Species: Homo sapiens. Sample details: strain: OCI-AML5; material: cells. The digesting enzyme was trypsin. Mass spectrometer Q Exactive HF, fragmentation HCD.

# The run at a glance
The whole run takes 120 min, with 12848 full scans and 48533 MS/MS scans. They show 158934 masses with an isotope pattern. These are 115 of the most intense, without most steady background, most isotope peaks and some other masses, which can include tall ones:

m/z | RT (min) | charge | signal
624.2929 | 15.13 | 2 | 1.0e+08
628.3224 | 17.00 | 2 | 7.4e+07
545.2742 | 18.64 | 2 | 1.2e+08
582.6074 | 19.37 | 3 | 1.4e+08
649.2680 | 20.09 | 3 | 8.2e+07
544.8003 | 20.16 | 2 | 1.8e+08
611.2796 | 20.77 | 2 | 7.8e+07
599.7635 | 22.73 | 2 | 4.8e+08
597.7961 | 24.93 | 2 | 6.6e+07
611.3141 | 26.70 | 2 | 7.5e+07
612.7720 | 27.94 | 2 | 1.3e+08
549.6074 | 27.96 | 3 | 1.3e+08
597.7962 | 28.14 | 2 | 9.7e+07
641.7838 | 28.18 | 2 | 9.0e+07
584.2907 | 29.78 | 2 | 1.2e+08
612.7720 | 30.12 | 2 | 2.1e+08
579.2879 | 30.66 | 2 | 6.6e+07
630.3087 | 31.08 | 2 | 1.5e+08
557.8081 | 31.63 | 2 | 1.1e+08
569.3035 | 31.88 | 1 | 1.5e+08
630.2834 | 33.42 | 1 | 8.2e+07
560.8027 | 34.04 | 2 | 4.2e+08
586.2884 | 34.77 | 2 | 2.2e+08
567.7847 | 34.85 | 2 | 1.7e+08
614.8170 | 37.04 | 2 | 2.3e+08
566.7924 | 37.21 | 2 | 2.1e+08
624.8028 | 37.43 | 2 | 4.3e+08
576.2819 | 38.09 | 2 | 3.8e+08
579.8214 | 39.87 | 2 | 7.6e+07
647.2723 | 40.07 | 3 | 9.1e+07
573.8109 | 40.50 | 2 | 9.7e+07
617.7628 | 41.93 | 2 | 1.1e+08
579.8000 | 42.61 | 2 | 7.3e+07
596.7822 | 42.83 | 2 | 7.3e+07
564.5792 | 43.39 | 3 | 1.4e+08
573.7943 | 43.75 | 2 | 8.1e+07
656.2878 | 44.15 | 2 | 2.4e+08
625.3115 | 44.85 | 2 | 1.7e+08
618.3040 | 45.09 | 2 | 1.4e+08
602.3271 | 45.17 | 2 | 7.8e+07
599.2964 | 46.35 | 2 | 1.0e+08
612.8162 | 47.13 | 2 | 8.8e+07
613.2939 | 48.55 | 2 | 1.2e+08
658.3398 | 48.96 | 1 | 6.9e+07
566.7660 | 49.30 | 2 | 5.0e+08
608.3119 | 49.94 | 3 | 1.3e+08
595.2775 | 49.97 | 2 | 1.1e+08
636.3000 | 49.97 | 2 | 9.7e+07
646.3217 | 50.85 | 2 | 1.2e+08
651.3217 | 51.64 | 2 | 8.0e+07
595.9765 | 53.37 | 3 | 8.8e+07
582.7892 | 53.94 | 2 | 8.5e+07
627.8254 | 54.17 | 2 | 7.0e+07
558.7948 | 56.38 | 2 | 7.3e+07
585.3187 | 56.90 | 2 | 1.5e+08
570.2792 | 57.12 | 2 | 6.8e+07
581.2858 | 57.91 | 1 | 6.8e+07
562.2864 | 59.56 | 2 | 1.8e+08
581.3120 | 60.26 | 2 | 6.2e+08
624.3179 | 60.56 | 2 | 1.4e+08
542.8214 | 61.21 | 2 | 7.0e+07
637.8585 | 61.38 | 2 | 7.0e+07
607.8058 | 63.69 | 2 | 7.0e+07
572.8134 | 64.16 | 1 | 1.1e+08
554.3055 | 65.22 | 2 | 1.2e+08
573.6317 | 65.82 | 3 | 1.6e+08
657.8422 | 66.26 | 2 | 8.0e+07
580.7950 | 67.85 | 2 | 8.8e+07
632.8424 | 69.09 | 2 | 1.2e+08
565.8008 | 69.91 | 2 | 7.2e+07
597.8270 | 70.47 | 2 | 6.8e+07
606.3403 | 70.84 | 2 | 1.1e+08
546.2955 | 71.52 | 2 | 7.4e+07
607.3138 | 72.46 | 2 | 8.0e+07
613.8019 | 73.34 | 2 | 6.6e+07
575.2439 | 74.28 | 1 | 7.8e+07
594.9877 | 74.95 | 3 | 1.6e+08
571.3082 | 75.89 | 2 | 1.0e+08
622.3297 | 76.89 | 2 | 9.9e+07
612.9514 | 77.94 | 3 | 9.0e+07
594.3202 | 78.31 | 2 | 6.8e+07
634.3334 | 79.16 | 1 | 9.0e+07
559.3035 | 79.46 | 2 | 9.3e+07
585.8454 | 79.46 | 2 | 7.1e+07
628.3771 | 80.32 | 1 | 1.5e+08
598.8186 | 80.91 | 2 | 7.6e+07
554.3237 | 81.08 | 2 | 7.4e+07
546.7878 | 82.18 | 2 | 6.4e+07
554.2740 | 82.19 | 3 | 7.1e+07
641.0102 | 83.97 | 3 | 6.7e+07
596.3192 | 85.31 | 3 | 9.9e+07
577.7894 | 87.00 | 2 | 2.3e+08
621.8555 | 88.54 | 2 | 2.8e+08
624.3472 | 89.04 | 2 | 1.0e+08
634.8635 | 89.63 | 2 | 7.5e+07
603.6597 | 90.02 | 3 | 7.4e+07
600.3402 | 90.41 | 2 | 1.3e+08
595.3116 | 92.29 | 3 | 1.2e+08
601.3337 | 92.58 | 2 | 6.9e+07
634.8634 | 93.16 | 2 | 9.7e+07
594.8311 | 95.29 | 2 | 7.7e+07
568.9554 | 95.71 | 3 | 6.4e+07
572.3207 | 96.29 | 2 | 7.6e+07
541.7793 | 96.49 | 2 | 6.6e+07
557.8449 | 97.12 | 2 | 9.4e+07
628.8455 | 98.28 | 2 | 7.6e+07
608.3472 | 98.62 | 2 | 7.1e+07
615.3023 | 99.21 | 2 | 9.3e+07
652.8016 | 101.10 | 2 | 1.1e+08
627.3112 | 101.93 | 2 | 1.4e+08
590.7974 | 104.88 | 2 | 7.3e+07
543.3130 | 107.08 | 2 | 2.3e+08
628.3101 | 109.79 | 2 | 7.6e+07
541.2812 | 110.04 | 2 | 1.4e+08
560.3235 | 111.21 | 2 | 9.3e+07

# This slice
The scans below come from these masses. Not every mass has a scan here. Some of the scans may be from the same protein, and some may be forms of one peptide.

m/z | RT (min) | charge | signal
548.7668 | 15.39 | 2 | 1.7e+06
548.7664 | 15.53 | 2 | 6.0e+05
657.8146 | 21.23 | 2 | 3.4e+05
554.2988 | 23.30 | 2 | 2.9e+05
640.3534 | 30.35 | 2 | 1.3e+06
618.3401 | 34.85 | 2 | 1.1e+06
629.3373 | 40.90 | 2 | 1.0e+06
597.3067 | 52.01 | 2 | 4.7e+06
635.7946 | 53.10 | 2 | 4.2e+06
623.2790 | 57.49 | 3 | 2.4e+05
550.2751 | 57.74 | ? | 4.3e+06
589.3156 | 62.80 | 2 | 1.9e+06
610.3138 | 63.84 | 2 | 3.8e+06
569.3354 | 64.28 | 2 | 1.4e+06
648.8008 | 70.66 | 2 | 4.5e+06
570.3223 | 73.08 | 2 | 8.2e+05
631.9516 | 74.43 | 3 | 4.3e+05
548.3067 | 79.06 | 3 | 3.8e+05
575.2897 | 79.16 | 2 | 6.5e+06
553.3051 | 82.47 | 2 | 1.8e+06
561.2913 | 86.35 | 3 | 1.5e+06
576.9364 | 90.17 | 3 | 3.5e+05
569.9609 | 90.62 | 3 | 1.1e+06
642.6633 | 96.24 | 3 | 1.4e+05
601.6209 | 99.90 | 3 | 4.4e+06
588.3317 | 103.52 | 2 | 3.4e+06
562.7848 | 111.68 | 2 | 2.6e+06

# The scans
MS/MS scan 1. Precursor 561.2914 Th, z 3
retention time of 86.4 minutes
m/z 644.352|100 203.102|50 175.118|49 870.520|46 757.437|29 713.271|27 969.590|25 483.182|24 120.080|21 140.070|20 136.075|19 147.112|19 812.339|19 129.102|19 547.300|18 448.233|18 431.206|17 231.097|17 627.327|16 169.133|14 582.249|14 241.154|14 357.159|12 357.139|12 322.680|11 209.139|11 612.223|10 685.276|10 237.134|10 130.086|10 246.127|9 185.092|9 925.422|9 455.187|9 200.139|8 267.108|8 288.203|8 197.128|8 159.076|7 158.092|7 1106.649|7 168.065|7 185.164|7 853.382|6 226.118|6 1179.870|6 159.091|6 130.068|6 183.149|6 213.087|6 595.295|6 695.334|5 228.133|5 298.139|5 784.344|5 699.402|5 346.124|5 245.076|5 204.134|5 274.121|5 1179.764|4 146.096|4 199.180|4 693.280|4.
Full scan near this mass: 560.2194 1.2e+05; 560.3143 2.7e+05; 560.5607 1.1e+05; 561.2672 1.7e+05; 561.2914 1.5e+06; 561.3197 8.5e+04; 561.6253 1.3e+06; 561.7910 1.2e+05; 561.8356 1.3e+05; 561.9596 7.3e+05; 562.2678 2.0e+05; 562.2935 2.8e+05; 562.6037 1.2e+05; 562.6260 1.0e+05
Interpreted peaks: {"y(1)": 175.118, "y(2)": 288.203, "y(3)": 448.233, "y(4)": 547.300, "y(5)": 644.352, "y(5) 2+": 322.680, "y(6)": 757.437, "y(7)": 870.520, "y(8)": 969.590, "y(9)": 1106.649, "b(2)": 231.097, "b(3)": 346.124, "b(6)": 713.271, "b(6) 2+": 357.139, "b(7)": 812.339, "b(8)": 925.422, "y(1)-NH3": 158.092, "y(3)-NH3": 431.206, "y(5)-NH3": 627.327, "b(2)-H2O": 213.087, "a(2)": 203.102, "a(6)": 685.276, "a(7)": 784.344, "PV-CO internal": 169.133, "PV internal": 197.128, "HV-CO internal": 209.139, "HV internal": 237.134, "ED internal": 245.076, "C[Carbamidomethyl]L-CO internal": 246.127, "EH internal": 267.108, "C[Carbamidomethyl]L internal": 274.121, "PVC[Carbamidomethyl] internal": 357.159, "DTEH internal": 483.182}
Call: TEDTEHVIIPVC[Carbamidomethyl]LR (99%)
Source protein: Ubiquitin carboxyl-terminal hydrolase 15 (USP15, Q9Y4E8)

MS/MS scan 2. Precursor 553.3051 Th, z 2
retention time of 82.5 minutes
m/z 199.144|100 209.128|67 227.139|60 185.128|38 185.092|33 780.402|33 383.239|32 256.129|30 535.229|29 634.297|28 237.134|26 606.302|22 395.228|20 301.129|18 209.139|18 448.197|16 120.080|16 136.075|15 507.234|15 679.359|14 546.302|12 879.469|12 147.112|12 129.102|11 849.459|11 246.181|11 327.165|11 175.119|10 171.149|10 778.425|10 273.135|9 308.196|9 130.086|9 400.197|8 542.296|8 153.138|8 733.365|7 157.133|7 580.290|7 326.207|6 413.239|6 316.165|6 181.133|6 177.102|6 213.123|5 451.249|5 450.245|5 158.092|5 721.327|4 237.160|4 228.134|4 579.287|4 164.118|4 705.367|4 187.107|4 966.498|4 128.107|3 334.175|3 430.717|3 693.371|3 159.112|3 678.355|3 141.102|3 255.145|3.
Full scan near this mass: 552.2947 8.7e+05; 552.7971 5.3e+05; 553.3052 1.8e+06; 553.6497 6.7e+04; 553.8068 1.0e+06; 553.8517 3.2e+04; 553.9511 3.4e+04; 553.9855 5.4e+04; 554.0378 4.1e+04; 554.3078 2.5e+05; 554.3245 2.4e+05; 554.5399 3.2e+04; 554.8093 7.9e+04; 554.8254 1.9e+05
Interpreted peaks: {"y(1)": 147.112, "y(2)": 246.181, "y(3)": 383.239, "y(4)": 546.302, "y(5)": 693.371, "y(6)": 780.402, "y(7)": 879.469, "y(8)": 966.498, "b(2)": 227.139, "b(3)": 326.207, "b(4)": 413.239, "b(7) 2+": 430.717, "y(1)-H2O": 129.102, "y(1)-NH3": 130.086, "b(2)-H2O": 209.128, "b(3)-H2O": 308.196, "b(4)-H2O": 395.228, "b(5)-H2O": 542.296, "a(2)": 199.144, "SV-CO internal": 159.112, "SV internal": 187.107, "HV-CO internal": 209.139, "HV internal": 237.134, "YH-CO internal": 273.135, "YH internal": 301.129, "VSF-H2O internal": 316.165, "VSF internal": 334.175, "YHV internal": 400.197, "FYH internal": 448.197, "SFYH internal": 535.229, "Imm-F": 120.080, "Imm-Y": 136.075}
Call: [Delta:H(2)C(2)]-ISVSFYHVK (90%)
Source protein: Eukaryotic translation initiation factor 3 subunit B (EIF3B, P55884)

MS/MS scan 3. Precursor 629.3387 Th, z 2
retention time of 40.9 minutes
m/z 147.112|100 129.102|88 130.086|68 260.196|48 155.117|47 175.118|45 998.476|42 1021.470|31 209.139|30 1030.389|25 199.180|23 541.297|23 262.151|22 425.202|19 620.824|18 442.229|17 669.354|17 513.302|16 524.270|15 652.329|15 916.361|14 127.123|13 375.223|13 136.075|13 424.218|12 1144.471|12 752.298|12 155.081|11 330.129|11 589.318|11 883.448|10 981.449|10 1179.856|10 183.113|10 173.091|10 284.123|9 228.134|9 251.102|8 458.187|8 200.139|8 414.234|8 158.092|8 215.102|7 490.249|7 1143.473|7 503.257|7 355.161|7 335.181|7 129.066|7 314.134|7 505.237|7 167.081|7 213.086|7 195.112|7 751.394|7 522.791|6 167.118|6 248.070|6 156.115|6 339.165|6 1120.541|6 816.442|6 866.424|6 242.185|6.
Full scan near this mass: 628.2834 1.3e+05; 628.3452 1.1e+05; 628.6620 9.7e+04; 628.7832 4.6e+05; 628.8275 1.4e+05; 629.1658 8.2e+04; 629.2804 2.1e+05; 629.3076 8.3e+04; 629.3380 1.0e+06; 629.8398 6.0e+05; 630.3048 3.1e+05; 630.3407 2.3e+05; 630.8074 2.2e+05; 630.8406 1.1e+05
Interpreted peaks: {"y(1)": 147.112, "y(2)": 260.196, "y(3)": 375.223, "y(4)": 490.249, "y(5)": 589.318, "y(7)": 816.442, "b(1)": 155.117, "b(4)": 442.229, "b(5)": 541.297, "b(6)": 669.354, "b(6) 2+": 335.181, "b(8)": 883.448, "b(9)": 998.476, "y(1)-H2O": 129.102, "y(1)-NH3": 130.086, "y(2)-H2O": 242.185, "b(2)-NH3": 195.112, "b(4)-H2O": 424.218, "b(4)-NH3": 425.202, "b(5)-NH3": 524.270, "b(6)-NH3": 652.329, "b(7)-NH3": 751.394, "b(8)-NH3": 866.424, "b(9)-NH3": 981.449, "a(1)": 127.123, "a(4)": 414.234, "a(5)": 513.302, "p-NH3 2+": 620.824, "VQ-CO internal": 200.139, "VD internal": 215.102, "VQ internal": 228.134, "VDD internal": 330.129, "QVDD internal": 458.187}
Call: [Delta:H(2)C(2)]-KGTEVQVDDIK (90%)
Source protein: RuvB-like 2 (RUVBL2, Q9Y230)

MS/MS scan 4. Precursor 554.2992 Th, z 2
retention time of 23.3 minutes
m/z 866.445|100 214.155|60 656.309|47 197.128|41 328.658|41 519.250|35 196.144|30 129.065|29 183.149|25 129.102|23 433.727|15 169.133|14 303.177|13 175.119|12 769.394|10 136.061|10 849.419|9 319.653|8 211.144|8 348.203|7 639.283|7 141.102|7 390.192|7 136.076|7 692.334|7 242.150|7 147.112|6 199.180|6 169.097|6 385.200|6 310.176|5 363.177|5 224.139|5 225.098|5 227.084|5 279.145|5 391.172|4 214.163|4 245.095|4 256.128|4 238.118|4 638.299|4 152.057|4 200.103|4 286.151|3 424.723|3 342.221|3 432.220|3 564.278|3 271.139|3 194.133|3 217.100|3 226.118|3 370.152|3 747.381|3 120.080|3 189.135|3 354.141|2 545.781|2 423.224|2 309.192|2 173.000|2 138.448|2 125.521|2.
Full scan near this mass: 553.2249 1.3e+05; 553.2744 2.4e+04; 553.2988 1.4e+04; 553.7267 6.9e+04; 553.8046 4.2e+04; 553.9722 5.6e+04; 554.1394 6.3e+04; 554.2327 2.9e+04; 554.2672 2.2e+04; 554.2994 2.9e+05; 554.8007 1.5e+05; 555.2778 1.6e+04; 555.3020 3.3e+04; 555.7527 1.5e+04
Interpreted peaks: {"y(1)": 175.119, "y(2)": 303.177, "y(3)": 432.220, "y(4)": 519.250, "y(5)": 656.309, "y(5) 2+": 328.658, "y(6)": 769.394, "y(6) 2+": 385.200, "y(7)": 866.445, "y(7) 2+": 433.727, "b(2)": 242.150, "y(2)-NH3": 286.151, "y(5)-H2O": 638.299, "y(5)-NH3": 639.283, "y(5)-H2O 2+": 319.653, "y(7)-NH3": 849.419, "y(7)-H2O 2+": 424.723, "b(2)-H2O": 224.139, "a(2)": 214.155, "p-NH3 2+": 545.781, "IP-CO internal": 183.149, "IP internal": 211.144, "HS internal": 225.098, "PIH internal": 348.203, "HSE internal": 354.141, "PIHSE internal": 564.278, "PIHSEQ internal": 692.334}
Call: QIPIHSEQR (99%)
Source protein: Zinc phosphodiesterase ELAC protein 2 (ELAC2, Q9BQ52)

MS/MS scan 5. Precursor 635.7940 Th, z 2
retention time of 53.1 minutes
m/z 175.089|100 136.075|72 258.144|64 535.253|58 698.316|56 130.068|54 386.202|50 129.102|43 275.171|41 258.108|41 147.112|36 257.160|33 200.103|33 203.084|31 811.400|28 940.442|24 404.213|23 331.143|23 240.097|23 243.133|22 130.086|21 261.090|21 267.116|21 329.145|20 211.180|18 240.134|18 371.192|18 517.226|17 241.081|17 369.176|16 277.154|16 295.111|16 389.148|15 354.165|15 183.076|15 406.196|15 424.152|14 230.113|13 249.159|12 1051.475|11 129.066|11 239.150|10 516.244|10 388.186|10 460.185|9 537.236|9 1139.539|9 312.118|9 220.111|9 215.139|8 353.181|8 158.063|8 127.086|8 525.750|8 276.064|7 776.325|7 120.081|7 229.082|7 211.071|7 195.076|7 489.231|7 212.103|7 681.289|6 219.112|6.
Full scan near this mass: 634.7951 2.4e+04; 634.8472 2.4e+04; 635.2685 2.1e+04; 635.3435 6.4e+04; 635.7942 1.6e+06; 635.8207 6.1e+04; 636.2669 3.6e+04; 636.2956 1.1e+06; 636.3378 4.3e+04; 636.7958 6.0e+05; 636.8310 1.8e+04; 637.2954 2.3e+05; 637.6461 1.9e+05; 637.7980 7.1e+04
Interpreted peaks: {"y(1)": 147.112, "y(2)": 275.171, "y(3)": 404.213, "y(4)": 535.253, "y(5)": 698.316, "y(6)": 811.400, "y(7)": 940.442, "y(9)": 1139.539, "b(2)": 203.084, "b(3)": 331.143, "b(4)": 460.185, "y(1)-H2O": 129.102, "y(1)-NH3": 130.086, "y(2)-H2O": 257.160, "y(2)-NH3": 258.144, "y(3)-H2O": 386.202, "y(5)-NH3": 681.289, "y(8)-NH3": 1051.475, "y(8)-H2O 2+": 525.750, "a(2)": 175.089, "AQ internal": 200.103, "EL-CO internal": 215.139, "QE-CO internal": 230.113, "QE-H2O internal": 240.097, "EL internal": 243.133, "LY-CO internal": 249.159, "QE internal": 258.108, "ME internal": 261.090, "YM-CO internal": 267.116, "LY internal": 277.154, "YM internal": 295.111, "AQE internal": 329.145, "QEL-H2O internal": 353.181, "QEL internal": 371.192, "ELY-H2O internal": 388.186, "MEQ internal": 389.148, "ELY internal": 406.196, "YME internal": 424.152, "ELYM internal": 537.236, "Imm-Y": 136.075}
Call: MAQELYMEQK (99%)
Source protein: Eukaryotic translation initiation factor 3 subunit B (EIF3B, P55884)

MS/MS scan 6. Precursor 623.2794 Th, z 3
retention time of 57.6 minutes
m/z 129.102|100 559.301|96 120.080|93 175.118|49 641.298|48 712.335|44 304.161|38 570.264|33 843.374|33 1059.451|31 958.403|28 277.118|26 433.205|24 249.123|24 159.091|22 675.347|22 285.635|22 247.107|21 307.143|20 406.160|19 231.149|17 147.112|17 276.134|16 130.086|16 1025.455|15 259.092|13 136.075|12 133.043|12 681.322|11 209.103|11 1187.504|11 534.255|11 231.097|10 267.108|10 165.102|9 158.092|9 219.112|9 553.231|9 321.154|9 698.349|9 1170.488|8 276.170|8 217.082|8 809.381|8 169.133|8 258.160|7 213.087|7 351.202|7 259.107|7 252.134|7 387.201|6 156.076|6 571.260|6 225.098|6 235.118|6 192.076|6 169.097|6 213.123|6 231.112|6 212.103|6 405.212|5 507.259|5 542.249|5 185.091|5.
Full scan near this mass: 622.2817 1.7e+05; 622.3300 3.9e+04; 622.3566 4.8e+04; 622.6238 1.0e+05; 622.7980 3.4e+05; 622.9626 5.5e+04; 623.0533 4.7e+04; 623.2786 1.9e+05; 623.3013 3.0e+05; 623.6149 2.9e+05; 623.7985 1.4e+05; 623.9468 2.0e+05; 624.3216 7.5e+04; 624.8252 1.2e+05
Interpreted peaks: {"y(1)": 175.118, "y(2)": 304.161, "y(3)": 433.205, "y(4)": 570.264, "y(4) 2+": 285.635, "y(5)": 641.298, "y(5) 2+": 321.154, "y(6)": 712.335, "y(7)": 843.374, "y(8)": 958.403, "y(9)": 1059.451, "y(10)": 1187.504, "b(2)": 276.170, "b(3)": 405.212, "b(4)": 534.255, "b(5)": 681.322, "b(6)": 809.381, "b(8)": 1025.455, "y(1)-NH3": 158.092, "y(4)-NH3": 553.231, "y(4)-NH3 2+": 277.118, "y(10)-NH3": 1170.488, "b(2)-H2O": 258.160, "b(3)-H2O": 387.201, "AH internal": 209.103, "TD internal": 217.082, "EE-CO internal": 231.097, "EE internal": 259.092, "HE internal": 267.108, "FQ internal": 276.134, "FEE internal": 406.160, "Imm-F": 120.080}
Call: KFEEFQTDMAAHEER (99%)
Source protein: Spectrin alpha chain, non-erythrocytic 1 (SPTAN1, Q13813)

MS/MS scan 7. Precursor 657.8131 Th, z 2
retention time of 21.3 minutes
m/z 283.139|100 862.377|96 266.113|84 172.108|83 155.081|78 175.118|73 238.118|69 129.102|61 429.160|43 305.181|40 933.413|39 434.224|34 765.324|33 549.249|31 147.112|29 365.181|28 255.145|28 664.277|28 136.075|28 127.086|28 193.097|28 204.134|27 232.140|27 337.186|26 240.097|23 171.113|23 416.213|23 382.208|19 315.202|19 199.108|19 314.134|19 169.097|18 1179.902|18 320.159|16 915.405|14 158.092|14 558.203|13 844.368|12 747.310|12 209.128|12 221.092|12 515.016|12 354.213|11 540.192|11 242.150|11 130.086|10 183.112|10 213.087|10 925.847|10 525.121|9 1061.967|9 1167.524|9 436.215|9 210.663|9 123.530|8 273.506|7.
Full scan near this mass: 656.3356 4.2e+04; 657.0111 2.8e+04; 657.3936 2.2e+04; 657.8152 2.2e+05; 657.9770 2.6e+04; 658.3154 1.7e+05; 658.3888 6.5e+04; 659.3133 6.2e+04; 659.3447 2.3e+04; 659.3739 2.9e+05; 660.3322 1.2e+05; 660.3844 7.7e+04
Interpreted peaks: {"y(1)": 147.112, "y(2)": 204.134, "y(3)": 305.181, "y(4)": 434.224, "y(5)": 549.249, "y(6)": 664.277, "y(7)": 765.324, "y(8)": 862.377, "y(9)": 933.413, "b(1)": 155.081, "b(2)": 283.139, "b(3)": 382.208, "y(1)-H2O": 129.102, "y(1)-NH3": 130.086, "y(4)-H2O": 416.213, "y(7)-H2O": 747.310, "y(8)-H2O": 844.368, "y(9)-H2O": 915.405, "b(2)-NH3": 266.113, "b(3)-NH3": 365.181, "b(4)-NH3": 436.215, "a(1)": 127.086, "a(2)": 255.145, "a(3)": 354.213, "AP internal": 169.097, "VA internal": 171.113, "PT internal": 199.108, "PTD internal": 314.134, "PTDD internal": 429.160, "PTDDE internal": 558.203}
Call: [Delta:H(2)C(2)]-QQVAPTDDETGK (90%)
Source protein: Spectrin alpha chain, non-erythrocytic 1 (SPTAN1, Q13813)

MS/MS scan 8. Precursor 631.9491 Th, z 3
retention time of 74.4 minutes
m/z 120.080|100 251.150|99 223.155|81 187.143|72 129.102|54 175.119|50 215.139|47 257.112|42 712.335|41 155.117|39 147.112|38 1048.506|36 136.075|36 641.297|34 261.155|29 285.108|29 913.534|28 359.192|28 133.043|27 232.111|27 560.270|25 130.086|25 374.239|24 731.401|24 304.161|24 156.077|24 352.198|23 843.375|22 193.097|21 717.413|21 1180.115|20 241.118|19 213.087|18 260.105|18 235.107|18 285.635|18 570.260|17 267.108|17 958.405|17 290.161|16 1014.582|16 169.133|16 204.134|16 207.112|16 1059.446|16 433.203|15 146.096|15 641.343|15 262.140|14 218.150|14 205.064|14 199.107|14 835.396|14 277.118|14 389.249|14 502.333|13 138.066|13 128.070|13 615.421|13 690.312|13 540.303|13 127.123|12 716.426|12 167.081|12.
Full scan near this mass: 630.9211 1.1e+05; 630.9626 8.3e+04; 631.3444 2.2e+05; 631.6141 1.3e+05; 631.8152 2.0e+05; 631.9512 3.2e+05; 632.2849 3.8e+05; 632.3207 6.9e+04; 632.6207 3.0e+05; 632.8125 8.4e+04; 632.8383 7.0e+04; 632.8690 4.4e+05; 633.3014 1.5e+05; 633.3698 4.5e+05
Relative to scan 6, the neutral mass is about 26.01 Da heavier. Shared peaks include that scan's y(3), y(4), y(4) 2+, y(5), y(6), y(7), y(8) and y(9). Moved by the same mass: that scan's b(4) to 560.270, b(6) to 835.396.
Interpreted peaks: {"y(1)": 175.119, "y(2)": 304.161, "y(3)": 433.203, "y(4)": 570.260, "y(4) 2+": 285.635, "y(5)": 641.297, "y(6)": 712.335, "y(7)": 843.375, "y(8)": 958.405, "y(9)": 1059.446, "b(1)": 155.117, "b(4)": 560.270, "b(6)": 835.396, "y(4)-NH3 2+": 277.118, "b(3)-H2O 2+": 207.112, "b(5)-NH3": 690.312, "a(1)": 127.123, "Imm-F": 120.080}
Call: [Delta:H(2)C(2)]-KFEEFQTDMAAHEER (70%)
Source protein: Spectrin alpha chain, non-erythrocytic 1 (SPTAN1, Q13813), if the peptide is right

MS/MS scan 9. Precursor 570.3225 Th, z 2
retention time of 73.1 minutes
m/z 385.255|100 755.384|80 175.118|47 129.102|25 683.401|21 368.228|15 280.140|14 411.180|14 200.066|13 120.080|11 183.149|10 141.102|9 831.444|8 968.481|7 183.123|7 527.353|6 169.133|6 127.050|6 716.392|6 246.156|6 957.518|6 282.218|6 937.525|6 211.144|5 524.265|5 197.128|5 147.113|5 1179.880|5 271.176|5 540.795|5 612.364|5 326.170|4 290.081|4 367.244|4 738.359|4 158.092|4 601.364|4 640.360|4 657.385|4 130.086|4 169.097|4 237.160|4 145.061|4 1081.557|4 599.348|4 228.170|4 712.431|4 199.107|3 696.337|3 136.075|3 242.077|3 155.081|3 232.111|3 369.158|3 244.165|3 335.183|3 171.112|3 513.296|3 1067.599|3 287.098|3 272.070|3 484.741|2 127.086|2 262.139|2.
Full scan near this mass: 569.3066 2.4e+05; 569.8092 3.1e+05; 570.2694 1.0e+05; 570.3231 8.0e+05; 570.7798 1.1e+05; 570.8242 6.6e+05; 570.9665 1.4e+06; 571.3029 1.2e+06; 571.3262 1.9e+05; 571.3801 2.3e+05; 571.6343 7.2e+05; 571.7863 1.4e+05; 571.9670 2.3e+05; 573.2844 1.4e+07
Interpreted peaks: {"y(1)": 175.118, "y(3)": 385.255, "y(5)": 599.348, "y(6)": 712.431, "y(9)": 957.518, "b(1)": 183.123, "b(6)": 640.360, "b(7)": 755.384, "y(1)-NH3": 158.092, "y(2)-NH3": 271.176, "y(3)-H2O": 367.244, "y(3)-NH3": 368.228, "b(3)-NH3": 280.140, "b(4)-NH3": 411.180, "b(5)-NH3": 524.265, "b(5)-H2O 2+": 262.139, "b(7)-NH3": 738.359, "a(6)": 612.364, "PL-CO internal": 183.149, "PL internal": 211.144, "DPL internal": 326.170}
Call: [Delta:H(2)C(2)]-RGGMIVDPLR (90%)
Source protein: Proteasome inhibitor PI31 subunit (PSMF1, Q92530)

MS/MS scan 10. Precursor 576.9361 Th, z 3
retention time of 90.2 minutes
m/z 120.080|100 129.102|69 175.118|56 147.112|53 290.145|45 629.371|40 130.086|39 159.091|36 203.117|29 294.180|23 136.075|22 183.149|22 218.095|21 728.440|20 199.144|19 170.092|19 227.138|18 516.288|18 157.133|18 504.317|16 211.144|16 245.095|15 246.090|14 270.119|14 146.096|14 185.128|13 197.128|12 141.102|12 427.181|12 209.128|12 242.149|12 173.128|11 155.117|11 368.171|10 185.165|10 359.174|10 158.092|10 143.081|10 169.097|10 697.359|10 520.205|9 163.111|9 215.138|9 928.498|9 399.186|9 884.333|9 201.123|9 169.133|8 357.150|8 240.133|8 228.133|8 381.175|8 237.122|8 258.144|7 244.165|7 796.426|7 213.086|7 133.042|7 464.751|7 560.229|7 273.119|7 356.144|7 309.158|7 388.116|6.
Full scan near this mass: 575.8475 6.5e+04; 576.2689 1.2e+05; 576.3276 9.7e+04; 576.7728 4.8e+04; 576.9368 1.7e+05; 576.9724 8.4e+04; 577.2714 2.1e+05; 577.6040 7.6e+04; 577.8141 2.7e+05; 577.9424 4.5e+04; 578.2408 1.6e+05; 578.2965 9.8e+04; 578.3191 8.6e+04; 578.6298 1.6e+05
Interpreted peaks: {"y(1)": 147.112, "y(2)": 294.180, "y(4)": 504.317, "b(3)": 368.171, "b(9) 2+": 520.205, "y(1)-H2O": 129.102, "y(1)-NH3": 130.086, "b(8)-H2O": 884.333, "a(2)": 203.117, "Imm-F": 120.080, "Imm-C(cam)": 133.042, "Imm-W": 159.091}
Call: [Delta:H(2)C(2)]-GFHC[Carbamidomethyl]ESSAHWPIFK (35%)
Source protein: Eukaryotic translation initiation factor 3 subunit B (EIF3B, P55884), if the peptide is right

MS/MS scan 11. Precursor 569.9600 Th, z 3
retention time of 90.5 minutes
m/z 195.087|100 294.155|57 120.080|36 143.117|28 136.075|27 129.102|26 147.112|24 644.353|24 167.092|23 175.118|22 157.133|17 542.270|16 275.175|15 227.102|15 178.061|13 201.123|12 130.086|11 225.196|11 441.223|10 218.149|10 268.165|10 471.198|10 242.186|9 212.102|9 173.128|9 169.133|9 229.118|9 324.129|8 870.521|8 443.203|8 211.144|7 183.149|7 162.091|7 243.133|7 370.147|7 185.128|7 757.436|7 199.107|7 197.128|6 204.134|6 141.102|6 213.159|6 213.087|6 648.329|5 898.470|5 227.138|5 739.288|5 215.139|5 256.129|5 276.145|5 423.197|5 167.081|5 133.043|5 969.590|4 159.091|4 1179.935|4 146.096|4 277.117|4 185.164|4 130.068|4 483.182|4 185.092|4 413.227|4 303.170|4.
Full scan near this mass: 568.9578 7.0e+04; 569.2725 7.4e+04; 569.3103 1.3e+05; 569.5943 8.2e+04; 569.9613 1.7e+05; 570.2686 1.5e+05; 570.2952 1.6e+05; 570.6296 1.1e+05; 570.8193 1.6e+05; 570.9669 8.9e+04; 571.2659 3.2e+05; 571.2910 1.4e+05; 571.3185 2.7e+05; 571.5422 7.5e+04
Interpreted peaks: {"y(1)": 175.118, "y(5)": 644.353, "y(6)": 757.436, "y(7)": 870.521, "y(8)": 969.590, "b(6)": 739.288, "b(6) 2+": 370.147, "a(2)": 229.118, "Imm-C(cam)": 133.043}
Call: [Delta:H(2)C(2)]-TEDTEHVIIPVC[Carbamidomethyl]LR (35%)
Source protein: Ubiquitin carboxyl-terminal hydrolase 15 (USP15, Q9Y4E8), if the peptide is right

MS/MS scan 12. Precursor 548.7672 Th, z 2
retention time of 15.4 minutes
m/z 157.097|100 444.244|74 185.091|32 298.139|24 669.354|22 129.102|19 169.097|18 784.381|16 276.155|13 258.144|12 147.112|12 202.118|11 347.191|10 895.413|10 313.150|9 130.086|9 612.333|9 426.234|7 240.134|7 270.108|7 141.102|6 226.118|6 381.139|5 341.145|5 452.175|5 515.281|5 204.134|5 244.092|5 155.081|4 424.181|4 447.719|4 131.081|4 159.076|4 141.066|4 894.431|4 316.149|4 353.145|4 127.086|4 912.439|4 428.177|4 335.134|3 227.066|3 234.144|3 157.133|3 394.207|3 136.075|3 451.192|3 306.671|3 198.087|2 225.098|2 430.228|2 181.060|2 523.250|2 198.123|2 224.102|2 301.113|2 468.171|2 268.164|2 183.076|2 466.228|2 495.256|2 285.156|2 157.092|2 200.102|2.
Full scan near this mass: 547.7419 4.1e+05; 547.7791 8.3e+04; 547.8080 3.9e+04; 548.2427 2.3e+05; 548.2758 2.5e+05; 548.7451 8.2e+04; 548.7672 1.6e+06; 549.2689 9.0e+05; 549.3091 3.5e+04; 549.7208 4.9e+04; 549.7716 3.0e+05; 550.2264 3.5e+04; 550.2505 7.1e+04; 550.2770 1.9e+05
Interpreted peaks: {"y(1)": 147.112, "y(2)": 276.155, "y(3)": 347.191, "y(4)": 444.244, "y(5)": 515.281, "y(5) 2+": 258.144, "y(6)": 612.333, "y(6) 2+": 306.671, "y(7)": 669.354, "y(8)": 784.381, "y(9)": 912.439, "b(2)": 185.091, "b(3)": 313.150, "b(4)": 428.177, "y(1)-H2O": 129.102, "y(1)-NH3": 130.086, "y(4)-H2O": 426.234, "y(9)-H2O": 894.431, "y(9)-NH3": 895.413, "y(9)-H2O 2+": 447.719, "b(5)-NH3": 468.171, "a(2)": 157.097, "a(3)": 285.156, "GP-CO internal": 127.086, "PA-CO internal": 141.102, "GP internal": 155.081, "PA internal": 169.097, "AQ internal": 200.102, "GPA internal": 226.118, "APA internal": 240.134, "QD internal": 244.092, "DGP internal": 270.108, "PAE internal": 298.139, "QDG internal": 301.113, "DGPA internal": 341.145, "PAPAE internal": 466.228}
Call: [Delta:H(2)C(2)]-SAQDGPAPAEK (80%)
Source protein: Zinc phosphodiesterase ELAC protein 2 (ELAC2, Q9BQ52), if the peptide is right

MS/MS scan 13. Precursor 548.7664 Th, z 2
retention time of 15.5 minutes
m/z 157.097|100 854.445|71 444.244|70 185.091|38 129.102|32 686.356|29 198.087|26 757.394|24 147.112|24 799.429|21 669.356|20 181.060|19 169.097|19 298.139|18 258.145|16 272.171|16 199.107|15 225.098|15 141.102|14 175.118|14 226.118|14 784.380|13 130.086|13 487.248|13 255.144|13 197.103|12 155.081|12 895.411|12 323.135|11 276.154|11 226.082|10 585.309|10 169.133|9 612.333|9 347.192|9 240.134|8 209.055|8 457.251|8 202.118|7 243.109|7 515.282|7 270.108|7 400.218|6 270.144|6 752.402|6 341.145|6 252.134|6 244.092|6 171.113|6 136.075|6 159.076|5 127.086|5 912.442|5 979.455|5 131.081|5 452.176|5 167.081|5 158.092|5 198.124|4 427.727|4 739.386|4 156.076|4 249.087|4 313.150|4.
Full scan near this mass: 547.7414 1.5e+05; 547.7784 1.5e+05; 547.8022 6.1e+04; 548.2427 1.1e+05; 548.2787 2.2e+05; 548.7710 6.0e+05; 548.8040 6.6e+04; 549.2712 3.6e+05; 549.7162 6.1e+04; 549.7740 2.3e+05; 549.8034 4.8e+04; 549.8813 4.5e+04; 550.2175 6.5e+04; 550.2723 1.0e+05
Interpreted peaks: {"y(1)": 147.112, "y(2)": 276.154, "y(3)": 347.192, "y(4)": 444.244, "y(5)": 515.282, "y(5) 2+": 258.145, "y(6)": 612.333, "y(7)": 669.356, "y(8)": 784.380, "y(9)": 912.442, "b(2)": 185.091, "b(3)": 313.150, "y(1)-H2O": 129.102, "y(1)-NH3": 130.086, "y(9)-NH3": 895.411, "b(2)-H2O": 167.081, "a(2)": 157.097, "GPA internal": 226.118, "APA internal": 240.134, "DGP internal": 270.108, "PAE internal": 298.139, "DGPA internal": 341.145}
Call: [Delta:H(2)C(2)]-SAQDGPAPAEK (80%)
Source protein: Zinc phosphodiesterase ELAC protein 2 (ELAC2, Q9BQ52), if the peptide is right

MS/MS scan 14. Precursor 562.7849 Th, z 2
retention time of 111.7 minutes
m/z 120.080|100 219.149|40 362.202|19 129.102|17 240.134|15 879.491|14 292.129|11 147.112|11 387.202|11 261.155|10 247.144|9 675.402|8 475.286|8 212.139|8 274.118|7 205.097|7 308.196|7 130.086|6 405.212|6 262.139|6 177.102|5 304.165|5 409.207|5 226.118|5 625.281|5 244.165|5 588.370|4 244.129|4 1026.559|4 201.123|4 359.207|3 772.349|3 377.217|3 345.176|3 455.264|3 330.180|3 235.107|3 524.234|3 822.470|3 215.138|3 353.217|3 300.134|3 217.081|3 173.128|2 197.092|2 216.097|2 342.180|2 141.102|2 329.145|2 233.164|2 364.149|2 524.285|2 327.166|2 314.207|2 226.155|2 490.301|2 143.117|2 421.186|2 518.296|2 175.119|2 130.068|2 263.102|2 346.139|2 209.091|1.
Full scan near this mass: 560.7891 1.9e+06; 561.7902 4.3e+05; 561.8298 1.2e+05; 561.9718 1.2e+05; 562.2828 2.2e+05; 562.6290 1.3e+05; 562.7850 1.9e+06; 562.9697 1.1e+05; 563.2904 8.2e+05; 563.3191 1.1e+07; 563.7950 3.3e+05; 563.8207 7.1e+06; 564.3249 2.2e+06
Interpreted peaks: {"y(1)": 147.112, "y(2)": 262.139, "y(3)": 409.207, "y(4)": 524.234, "y(5)": 625.281, "y(6)": 772.349, "b(2)": 240.134, "b(3)": 353.217, "y(1)-H2O": 129.102, "y(1)-NH3": 130.086, "y(2)-H2O": 244.129, "a(2)": 212.139, "FTD-H2O internal": 346.139, "FTD internal": 364.149, "Imm-F": 120.080}
Call: [Delta:H(2)C(2)]-VNLFTDFDK (90%)
Source protein: Eukaryotic translation initiation factor 3 subunit B (EIF3B, P55884)

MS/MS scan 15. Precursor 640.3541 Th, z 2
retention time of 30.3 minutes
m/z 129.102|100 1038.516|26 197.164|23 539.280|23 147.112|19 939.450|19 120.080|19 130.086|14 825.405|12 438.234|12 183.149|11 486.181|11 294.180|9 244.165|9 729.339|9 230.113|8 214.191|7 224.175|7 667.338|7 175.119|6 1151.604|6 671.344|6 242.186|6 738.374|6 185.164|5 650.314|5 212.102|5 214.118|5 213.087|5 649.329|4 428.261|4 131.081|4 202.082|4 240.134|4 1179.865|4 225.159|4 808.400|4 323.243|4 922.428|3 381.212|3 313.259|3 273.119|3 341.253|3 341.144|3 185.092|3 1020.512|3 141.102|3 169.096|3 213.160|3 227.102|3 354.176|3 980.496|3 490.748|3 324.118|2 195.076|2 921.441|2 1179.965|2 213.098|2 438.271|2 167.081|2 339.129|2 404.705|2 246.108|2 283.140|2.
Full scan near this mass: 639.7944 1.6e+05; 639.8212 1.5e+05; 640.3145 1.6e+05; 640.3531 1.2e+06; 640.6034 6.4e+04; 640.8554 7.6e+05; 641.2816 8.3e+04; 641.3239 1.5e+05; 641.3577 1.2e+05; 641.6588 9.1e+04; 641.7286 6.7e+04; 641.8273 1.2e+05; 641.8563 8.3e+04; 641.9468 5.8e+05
Interpreted peaks: {"y(1)": 147.112, "y(2)": 294.180, "y(3)": 381.212, "y(4)": 438.234, "y(5)": 539.280, "y(6)": 667.338, "y(7)": 738.374, "y(8)": 825.405, "y(9)": 939.450, "y(10)": 1038.516, "y(11)": 1151.604, "b(2)": 242.186, "b(3)": 341.253, "y(1)-H2O": 129.102, "y(1)-NH3": 130.086, "y(6)-H2O": 649.329, "y(6)-NH3": 650.314, "y(9)-H2O": 921.441, "y(9)-NH3": 922.428, "y(10)-H2O": 1020.512, "b(2)-H2O": 224.175, "b(2)-NH3": 225.159, "b(3)-H2O": 323.243, "b(4)-NH3": 438.271, "a(2)": 214.191, "a(3)": 313.259, "IV-CO internal": 185.164, "NS internal": 202.082, "QT-H2O internal": 212.102, "IV internal": 213.160, "VN internal": 214.118, "QT internal": 230.113, "TGS internal": 246.108, "NSA internal": 273.119, "Imm-F": 120.080}
Call: KIVNSAQTGSFK (99%)
Source protein: ATP synthase F(0) complex subunit g, mitochondrial (ATP5MG, O75964)

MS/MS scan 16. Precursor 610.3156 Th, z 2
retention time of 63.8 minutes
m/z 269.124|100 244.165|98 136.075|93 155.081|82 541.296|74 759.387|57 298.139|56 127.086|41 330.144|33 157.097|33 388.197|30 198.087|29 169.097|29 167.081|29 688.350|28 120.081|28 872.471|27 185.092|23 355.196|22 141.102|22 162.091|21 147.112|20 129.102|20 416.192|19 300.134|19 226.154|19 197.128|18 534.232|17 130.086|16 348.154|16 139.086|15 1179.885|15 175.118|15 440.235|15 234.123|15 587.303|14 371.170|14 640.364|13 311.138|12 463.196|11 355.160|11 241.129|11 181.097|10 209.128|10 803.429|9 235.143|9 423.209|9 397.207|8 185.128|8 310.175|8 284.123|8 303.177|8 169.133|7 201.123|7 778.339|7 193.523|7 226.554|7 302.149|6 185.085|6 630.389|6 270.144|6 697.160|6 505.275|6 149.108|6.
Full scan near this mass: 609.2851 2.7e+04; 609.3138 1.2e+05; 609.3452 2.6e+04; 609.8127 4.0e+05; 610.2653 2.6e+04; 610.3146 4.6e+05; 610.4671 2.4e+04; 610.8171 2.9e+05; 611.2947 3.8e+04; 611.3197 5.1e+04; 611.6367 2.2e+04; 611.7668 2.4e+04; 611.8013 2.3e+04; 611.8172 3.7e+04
Interpreted peaks: {"y(1)": 175.118, "y(2)": 303.177, "y(3)": 440.235, "y(4)": 587.303, "y(5)": 688.350, "y(6)": 759.387, "y(7)": 872.471, "b(2)": 185.092, "b(3)": 348.154, "y(3)-NH3": 423.209, "b(2)-H2O": 167.081, "b(3)-H2O": 330.144, "a(2)": 157.097, "Imm-F": 120.081, "Imm-Y": 136.075}
Call: [Delta:H(2)C(2)]-GTYLATFHQR (75%)
Source protein: Eukaryotic translation initiation factor 3 subunit B (EIF3B, P55884), if the peptide is right

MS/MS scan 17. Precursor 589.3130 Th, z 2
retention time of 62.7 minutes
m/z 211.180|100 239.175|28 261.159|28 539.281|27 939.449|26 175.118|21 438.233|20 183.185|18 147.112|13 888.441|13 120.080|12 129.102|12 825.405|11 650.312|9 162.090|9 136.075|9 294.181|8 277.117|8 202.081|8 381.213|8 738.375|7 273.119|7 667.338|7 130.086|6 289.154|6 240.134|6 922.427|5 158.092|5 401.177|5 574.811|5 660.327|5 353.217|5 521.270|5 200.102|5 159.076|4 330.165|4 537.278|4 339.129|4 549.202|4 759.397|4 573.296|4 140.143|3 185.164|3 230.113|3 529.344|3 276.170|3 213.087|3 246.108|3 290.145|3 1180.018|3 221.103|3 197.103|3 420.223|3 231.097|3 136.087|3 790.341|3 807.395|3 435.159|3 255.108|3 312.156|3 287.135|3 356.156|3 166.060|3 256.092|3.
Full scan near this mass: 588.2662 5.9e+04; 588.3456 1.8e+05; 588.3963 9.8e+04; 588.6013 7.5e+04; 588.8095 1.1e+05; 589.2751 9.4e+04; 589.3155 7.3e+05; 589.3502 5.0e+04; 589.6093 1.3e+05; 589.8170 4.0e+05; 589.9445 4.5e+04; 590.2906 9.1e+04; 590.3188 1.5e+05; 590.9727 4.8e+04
Against scan 15, the neutral mass is about 102.08 Da lighter. The peaks in common include that scan's y(2), y(3), y(4), y(5), y(6), y(7), y(8) and y(9). Moved by the same mass: that scan's b(3) to 239.175 (b(2) here).
Interpreted peaks: {"y(1)": 147.112, "y(2)": 294.181, "y(3)": 381.213, "y(4)": 438.233, "y(5)": 539.281, "y(6)": 667.338, "y(7)": 738.375, "y(8)": 825.405, "y(9)": 939.449, "b(2)": 239.175, "b(3)": 353.217, "y(1)-H2O": 129.102, "y(1)-NH3": 130.086, "y(2)-H2O": 276.170, "y(4)-H2O": 420.223, "y(5)-H2O": 521.270, "y(6)-NH3": 650.312, "y(8)-H2O": 807.395, "y(9)-NH3": 922.427, "a(2)": 211.180, "SA internal": 159.076, "AQ internal": 200.102, "NS internal": 202.081, "QT internal": 230.113, "TGS internal": 246.108, "NSA-H2O internal": 255.108, "NSA internal": 273.119, "SAQ internal": 287.135, "NSAQ internal": 401.177, "Imm-F": 120.080}
Call: [Delta:H(2)C(2)]-IVNSAQTGSFK (85%)
Source protein: ATP synthase F(0) complex subunit g, mitochondrial (ATP5MG, O75964)

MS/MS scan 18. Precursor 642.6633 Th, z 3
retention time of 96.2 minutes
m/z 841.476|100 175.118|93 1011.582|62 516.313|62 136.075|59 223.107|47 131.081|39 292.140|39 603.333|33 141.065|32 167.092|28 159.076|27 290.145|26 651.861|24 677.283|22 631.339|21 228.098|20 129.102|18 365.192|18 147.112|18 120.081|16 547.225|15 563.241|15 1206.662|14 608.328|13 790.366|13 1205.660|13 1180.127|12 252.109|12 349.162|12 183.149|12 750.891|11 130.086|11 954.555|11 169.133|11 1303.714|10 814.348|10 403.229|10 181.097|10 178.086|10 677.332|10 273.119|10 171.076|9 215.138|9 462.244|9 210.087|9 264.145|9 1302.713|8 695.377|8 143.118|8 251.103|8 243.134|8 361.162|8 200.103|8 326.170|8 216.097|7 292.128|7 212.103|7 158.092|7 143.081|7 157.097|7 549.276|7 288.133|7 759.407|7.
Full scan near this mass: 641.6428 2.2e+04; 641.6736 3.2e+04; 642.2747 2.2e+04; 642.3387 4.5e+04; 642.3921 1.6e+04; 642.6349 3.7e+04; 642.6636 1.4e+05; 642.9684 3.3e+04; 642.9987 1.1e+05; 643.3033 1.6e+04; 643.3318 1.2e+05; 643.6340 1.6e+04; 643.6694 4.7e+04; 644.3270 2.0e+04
Interpreted peaks: {"y(1)": 175.118, "y(2)": 290.145, "y(3)": 403.229, "y(4)": 516.313, "y(5)": 631.339, "y(7)": 841.476, "y(8)": 954.555, "y(9)": 1011.582, "y(10)": 1205.660, "y(10) 2+": 603.333, "y(11)": 1302.713, "y(11) 2+": 651.861, "y(12) 2+": 695.377, "y(13) 2+": 759.407, "b(2)": 159.076, "y(1)-NH3": 158.092, "y(2)-NH3": 273.119, "y(13)-NH3 2+": 750.891, "b(2)-H2O": 141.065, "b(3)-H2O": 228.098, "a(2)": 131.081, "QS internal": 216.097, "SY-CO internal": 223.107, "SY internal": 251.103, "H[Carbamidomethyl]G internal": 252.109, "PH[Carbamidomethyl]-CO internal": 264.145, "YQ internal": 292.128, "PH[Carbamidomethyl] internal": 292.140, "PID internal": 326.170, "PH[Carbamidomethyl]G internal": 349.162, "H[Carbamidomethyl]GI internal": 365.192, "PH[Carbamidomethyl]GI internal": 462.244, "Imm-Y": 136.075, "y(10) isotope": 1206.662, "y(11) isotope": 1303.714}
Call: GTSYQSPH[Carbamidomethyl]GIPIDLLDR (90%)
Source protein: RuvB-like 2 (RUVBL2, Q9Y230)

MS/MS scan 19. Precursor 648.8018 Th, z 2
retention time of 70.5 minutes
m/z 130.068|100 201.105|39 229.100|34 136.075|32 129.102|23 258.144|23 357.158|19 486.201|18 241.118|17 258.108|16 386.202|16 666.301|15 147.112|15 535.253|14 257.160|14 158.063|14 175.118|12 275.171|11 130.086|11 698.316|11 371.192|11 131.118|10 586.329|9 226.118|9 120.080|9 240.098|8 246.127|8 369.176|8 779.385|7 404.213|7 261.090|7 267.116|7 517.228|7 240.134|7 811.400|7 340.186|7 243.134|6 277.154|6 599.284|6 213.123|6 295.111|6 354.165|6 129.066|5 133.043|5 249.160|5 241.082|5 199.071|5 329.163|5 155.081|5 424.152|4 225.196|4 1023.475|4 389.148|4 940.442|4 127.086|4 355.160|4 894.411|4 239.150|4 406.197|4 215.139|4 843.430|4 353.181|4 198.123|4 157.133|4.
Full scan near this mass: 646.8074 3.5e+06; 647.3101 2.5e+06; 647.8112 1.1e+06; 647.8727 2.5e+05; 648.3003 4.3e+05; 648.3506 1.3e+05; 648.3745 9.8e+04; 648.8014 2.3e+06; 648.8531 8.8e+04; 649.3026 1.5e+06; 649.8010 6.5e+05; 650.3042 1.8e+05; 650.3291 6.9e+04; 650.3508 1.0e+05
Against scan 5, the neutral mass is about 26.02 Da heavier. Recurring here: that scan's y(1), y(2), y(3), y(4), y(5), y(6) and y(7). Moved by the same mass: that scan's b(2) to 229.100, b(3) to 357.158, b(4) to 486.201.
Interpreted peaks: {"y(1)": 147.112, "y(2)": 275.171, "y(3)": 404.213, "y(4)": 535.253, "y(5)": 698.316, "y(6)": 811.400, "y(7)": 940.442, "b(1)": 158.063, "b(2)": 229.100, "b(3)": 357.158, "b(4)": 486.201, "b(5)": 599.284, "y(1)-H2O": 129.102, "y(1)-NH3": 130.086, "y(2)-H2O": 257.160, "y(2)-NH3": 258.144, "y(3)-H2O": 386.202, "a(1)": 130.068, "a(2)": 201.105, "a(3)": 329.163, "EL-CO internal": 215.139, "QE-H2O internal": 240.098, "EL internal": 243.134, "LY-CO internal": 249.160, "QE internal": 258.108, "ME internal": 261.090, "YM-CO internal": 267.116, "LY internal": 277.154, "YM internal": 295.111, "QEL-H2O internal": 353.181, "QEL internal": 371.192, "MEQ internal": 389.148, "ELY internal": 406.197, "YME internal": 424.152, "Imm-Y": 136.075}
Call: [Delta:H(2)C(2)]-MAQELYMEQK (90%)
Source protein: Eukaryotic translation initiation factor 3 subunit B (EIF3B, P55884)

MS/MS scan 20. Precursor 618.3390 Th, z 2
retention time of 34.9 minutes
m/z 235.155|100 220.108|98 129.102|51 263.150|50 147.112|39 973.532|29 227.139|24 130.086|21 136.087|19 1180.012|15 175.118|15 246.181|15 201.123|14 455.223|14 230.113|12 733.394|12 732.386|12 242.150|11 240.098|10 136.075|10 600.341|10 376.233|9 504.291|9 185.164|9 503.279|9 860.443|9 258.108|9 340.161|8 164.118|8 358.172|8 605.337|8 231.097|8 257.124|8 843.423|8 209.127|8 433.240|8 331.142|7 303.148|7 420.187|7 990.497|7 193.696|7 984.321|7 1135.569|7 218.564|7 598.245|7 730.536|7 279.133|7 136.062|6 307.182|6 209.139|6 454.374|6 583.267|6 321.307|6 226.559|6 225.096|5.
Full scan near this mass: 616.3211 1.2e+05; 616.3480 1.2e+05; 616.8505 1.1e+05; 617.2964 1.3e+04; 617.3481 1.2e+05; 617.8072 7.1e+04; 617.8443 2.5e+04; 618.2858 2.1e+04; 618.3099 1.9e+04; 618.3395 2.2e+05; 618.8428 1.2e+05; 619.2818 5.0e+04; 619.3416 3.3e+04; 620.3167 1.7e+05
Interpreted peaks: {"y(1)": 147.112, "y(2)": 246.181, "y(4)": 503.279, "y(6)": 732.386, "y(7)": 860.443, "y(8)": 973.532, "b(2)": 263.150, "b(3)": 376.233, "b(4)": 504.291, "b(5)": 605.337, "b(6)": 733.394, "b(8)": 990.497, "y(1)-H2O": 129.102, "y(1)-NH3": 130.086, "y(7)-NH3": 843.423, "a(2)": 235.155, "QT internal": 230.113, "QE-H2O internal": 240.098, "LQ internal": 242.150, "QQ internal": 257.124, "QE internal": 258.108, "QTQ-H2O internal": 340.161, "QTQ internal": 358.172}
Call: [Delta:H(2)C(2)]-VHLQTQQEVK (90%)
Source protein: Mitochondrial dicarboxylate carrier (SLC25A10, Q9UBX3)

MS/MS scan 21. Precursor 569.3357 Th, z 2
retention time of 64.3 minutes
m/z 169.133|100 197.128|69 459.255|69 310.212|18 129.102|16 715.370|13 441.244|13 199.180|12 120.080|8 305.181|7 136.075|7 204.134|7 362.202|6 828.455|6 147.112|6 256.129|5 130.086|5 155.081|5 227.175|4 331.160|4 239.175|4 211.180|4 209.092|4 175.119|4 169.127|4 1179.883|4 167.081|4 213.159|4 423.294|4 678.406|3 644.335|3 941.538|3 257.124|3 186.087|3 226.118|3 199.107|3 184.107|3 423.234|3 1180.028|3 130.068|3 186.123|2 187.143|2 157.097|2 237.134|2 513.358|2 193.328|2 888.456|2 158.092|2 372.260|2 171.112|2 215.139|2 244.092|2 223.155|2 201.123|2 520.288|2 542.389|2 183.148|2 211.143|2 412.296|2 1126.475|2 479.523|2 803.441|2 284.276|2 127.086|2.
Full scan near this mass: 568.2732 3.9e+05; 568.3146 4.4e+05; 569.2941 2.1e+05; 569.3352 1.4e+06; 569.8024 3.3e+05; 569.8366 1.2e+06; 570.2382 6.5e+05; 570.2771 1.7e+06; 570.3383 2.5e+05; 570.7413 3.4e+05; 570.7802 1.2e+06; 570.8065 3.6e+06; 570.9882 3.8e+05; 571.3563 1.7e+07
Interpreted peaks: {"y(1)": 147.112, "y(2)": 204.134, "y(3)": 305.181, "y(4)": 362.202, "y(5)": 459.255, "y(7)": 644.335, "y(8)": 715.370, "y(9)": 828.455, "y(10)": 941.538, "b(2)": 197.128, "b(3)": 310.212, "b(4)": 423.294, "y(1)-H2O": 129.102, "y(1)-NH3": 130.086, "y(2)-H2O": 186.123, "y(5)-H2O": 441.244, "a(2)": 169.133, "PG-CO internal": 127.086, "PG internal": 155.081, "GQ-CO internal": 158.092, "GQ internal": 186.087, "LI-CO internal": 199.180, "VL internal": 213.159, "QP internal": 226.118, "LI internal": 227.175, "PGT internal": 256.129, "AGQ internal": 257.124}
Call: [Delta:H(2)C(2)]-AVLIAGQPGTGK (90%)
Source protein: RuvB-like 2 (RUVBL2, Q9Y230)

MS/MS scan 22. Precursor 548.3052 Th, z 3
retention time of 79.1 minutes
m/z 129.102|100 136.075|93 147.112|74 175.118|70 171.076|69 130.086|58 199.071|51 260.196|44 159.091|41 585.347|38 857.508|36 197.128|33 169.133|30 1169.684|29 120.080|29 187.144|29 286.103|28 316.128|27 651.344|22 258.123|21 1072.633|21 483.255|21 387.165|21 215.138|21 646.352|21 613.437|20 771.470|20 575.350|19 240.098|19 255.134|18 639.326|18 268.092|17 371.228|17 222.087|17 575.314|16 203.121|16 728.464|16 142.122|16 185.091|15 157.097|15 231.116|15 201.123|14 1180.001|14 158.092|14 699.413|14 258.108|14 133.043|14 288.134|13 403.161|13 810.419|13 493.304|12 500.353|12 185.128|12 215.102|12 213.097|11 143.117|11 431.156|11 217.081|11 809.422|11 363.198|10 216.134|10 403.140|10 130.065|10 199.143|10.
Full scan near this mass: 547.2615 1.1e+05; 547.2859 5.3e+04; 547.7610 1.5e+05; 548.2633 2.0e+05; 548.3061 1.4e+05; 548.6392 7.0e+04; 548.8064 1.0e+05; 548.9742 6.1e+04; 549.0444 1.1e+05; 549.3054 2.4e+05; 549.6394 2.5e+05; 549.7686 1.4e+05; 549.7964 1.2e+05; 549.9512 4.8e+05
Interpreted peaks: {"y(1)": 175.118, "y(4)": 500.353, "y(5)": 613.437, "y(6)": 728.464, "y(7)": 857.508, "y(8) 2+": 493.304, "y(9)": 1072.633, "y(10)": 1169.684, "y(10) 2+": 585.347, "b(2)": 215.138, "y(1)-NH3": 158.092, "b(2)-H2O": 197.128, "a(2)": 187.144}
Call: ITDGSPSKEDLLVLR (99%)
Source protein: Cohesin subunit SA-1 (STAG1, Q8WVM7)

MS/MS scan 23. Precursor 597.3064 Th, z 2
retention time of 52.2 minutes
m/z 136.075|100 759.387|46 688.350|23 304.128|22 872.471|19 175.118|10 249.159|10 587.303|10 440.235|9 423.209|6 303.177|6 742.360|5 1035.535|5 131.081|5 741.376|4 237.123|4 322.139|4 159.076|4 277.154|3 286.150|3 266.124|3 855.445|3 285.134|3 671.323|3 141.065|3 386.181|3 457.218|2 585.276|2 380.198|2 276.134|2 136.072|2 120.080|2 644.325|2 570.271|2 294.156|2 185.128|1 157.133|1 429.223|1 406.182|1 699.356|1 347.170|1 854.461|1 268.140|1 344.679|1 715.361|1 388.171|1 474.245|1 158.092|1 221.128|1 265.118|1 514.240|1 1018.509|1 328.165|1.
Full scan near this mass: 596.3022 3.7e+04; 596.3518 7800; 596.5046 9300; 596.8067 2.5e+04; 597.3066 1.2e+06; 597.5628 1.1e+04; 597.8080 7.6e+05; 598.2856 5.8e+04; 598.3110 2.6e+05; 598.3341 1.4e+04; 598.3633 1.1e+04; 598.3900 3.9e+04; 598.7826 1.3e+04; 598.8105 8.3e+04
Interpreted peaks: {"y(1)": 175.118, "y(2)": 303.177, "y(3)": 440.235, "y(4)": 587.303, "y(5)": 688.350, "y(5) 2+": 344.679, "y(6)": 759.387, "y(6) 2+": 380.198, "y(7)": 872.471, "y(8)": 1035.535, "b(2)": 159.076, "b(3)": 322.139, "y(1)-NH3": 158.092, "y(2)-NH3": 286.150, "y(3)-NH3": 423.209, "y(4)-NH3": 570.271, "y(5)-NH3": 671.323, "y(6)-H2O": 741.376, "y(6)-NH3": 742.360, "y(7)-H2O": 854.461, "y(7)-NH3": 855.445, "y(8)-NH3": 1018.509, "b(2)-H2O": 141.065, "b(3)-H2O": 304.128, "a(2)": 131.081, "LA-CO internal": 157.133, "LA internal": 185.128, "TY-CO internal": 237.123, "YL-CO internal": 249.159, "TY internal": 265.118, "HQ internal": 266.124, "YL internal": 277.154, "FH internal": 285.134, "TFH internal": 386.181, "ATFH internal": 457.218, "TFHQ internal": 514.240, "Imm-F": 120.080, "Imm-Y": 136.075}
Call: GTYLATFHQR (99%)
Source protein: Eukaryotic translation initiation factor 3 subunit B (EIF3B, P55884)

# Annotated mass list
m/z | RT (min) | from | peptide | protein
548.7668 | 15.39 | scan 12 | [Delta:H(2)C(2)]-SAQDGPAPAEK (uncertain) | ELAC2, if the peptide is right
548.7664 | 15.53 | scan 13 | [Delta:H(2)C(2)]-SAQDGPAPAEK (uncertain) | ELAC2, if the peptide is right
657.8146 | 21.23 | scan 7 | [Delta:H(2)C(2)]-QQVAPTDDETGK | SPTAN1
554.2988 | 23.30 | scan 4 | QIPIHSEQR | ELAC2
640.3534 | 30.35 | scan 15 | KIVNSAQTGSFK | ATP5MG
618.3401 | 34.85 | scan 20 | [Delta:H(2)C(2)]-VHLQTQQEVK | SLC25A10
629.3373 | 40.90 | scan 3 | [Delta:H(2)C(2)]-KGTEVQVDDIK | RUVBL2
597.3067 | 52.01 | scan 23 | GTYLATFHQR | EIF3B
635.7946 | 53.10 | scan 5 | MAQELYMEQK | EIF3B
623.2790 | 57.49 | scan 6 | KFEEFQTDMAAHEER | SPTAN1
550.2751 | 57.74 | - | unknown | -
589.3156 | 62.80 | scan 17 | [Delta:H(2)C(2)]-IVNSAQTGSFK | ATP5MG
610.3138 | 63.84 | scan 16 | [Delta:H(2)C(2)]-GTYLATFHQR (uncertain) | EIF3B, if the peptide is right
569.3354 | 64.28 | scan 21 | [Delta:H(2)C(2)]-AVLIAGQPGTGK | RUVBL2
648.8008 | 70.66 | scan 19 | [Delta:H(2)C(2)]-MAQELYMEQK | EIF3B
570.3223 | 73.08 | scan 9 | [Delta:H(2)C(2)]-RGGMIVDPLR | PSMF1
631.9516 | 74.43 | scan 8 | [Delta:H(2)C(2)]-KFEEFQTDMAAHEER (uncertain) | SPTAN1, if the peptide is right
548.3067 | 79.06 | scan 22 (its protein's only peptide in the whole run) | ITDGSPSKEDLLVLR | STAG1 (rests on one peptide)
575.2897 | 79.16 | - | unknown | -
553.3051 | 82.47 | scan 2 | [Delta:H(2)C(2)]-ISVSFYHVK | EIF3B
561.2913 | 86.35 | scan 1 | TEDTEHVIIPVC[Carbamidomethyl]LR | USP15
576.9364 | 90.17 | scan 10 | [Delta:H(2)C(2)]-GFHC[Carbamidomethyl]ESSAHWPIFK (only a guess) | EIF3B, if the peptide is right
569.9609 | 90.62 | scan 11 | [Delta:H(2)C(2)]-TEDTEHVIIPVC[Carbamidomethyl]LR (only a guess) | USP15, if the peptide is right
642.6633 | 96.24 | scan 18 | GTSYQSPH[Carbamidomethyl]GIPIDLLDR | RUVBL2
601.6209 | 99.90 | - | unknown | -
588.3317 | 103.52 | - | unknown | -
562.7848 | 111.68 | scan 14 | [Delta:H(2)C(2)]-VNLFTDFDK | EIF3B

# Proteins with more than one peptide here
- Scans 2, 5, 14, 19 and 23: 4 peptides of Eukaryotic translation initiation factor 3 subunit B (EIF3B, P55884). These scans cover residues 263-271, 346-355, 587-595 and 763-772 of its 814 residues. Scans 10 and 16 may belong here too.
- Scans 3, 18 and 21: 3 peptides of RuvB-like 2 (RUVBL2, Q9Y230). These scans cover residues 72-83, 337-353 and 417-427 of its 463 residues.
- Scans 6 and 7: 2 peptides of Spectrin alpha chain, non-erythrocytic 1 (SPTAN1, Q13813). These scans cover residues 190-204 and 958-969 of its 2472 residues. Scan 8 may belong here too.
- Scans 15 and 17: 2 peptides of ATP synthase F(0) complex subunit g, mitochondrial (ATP5MG, O75964). These scans cover residues 55-66 of its 103 residues.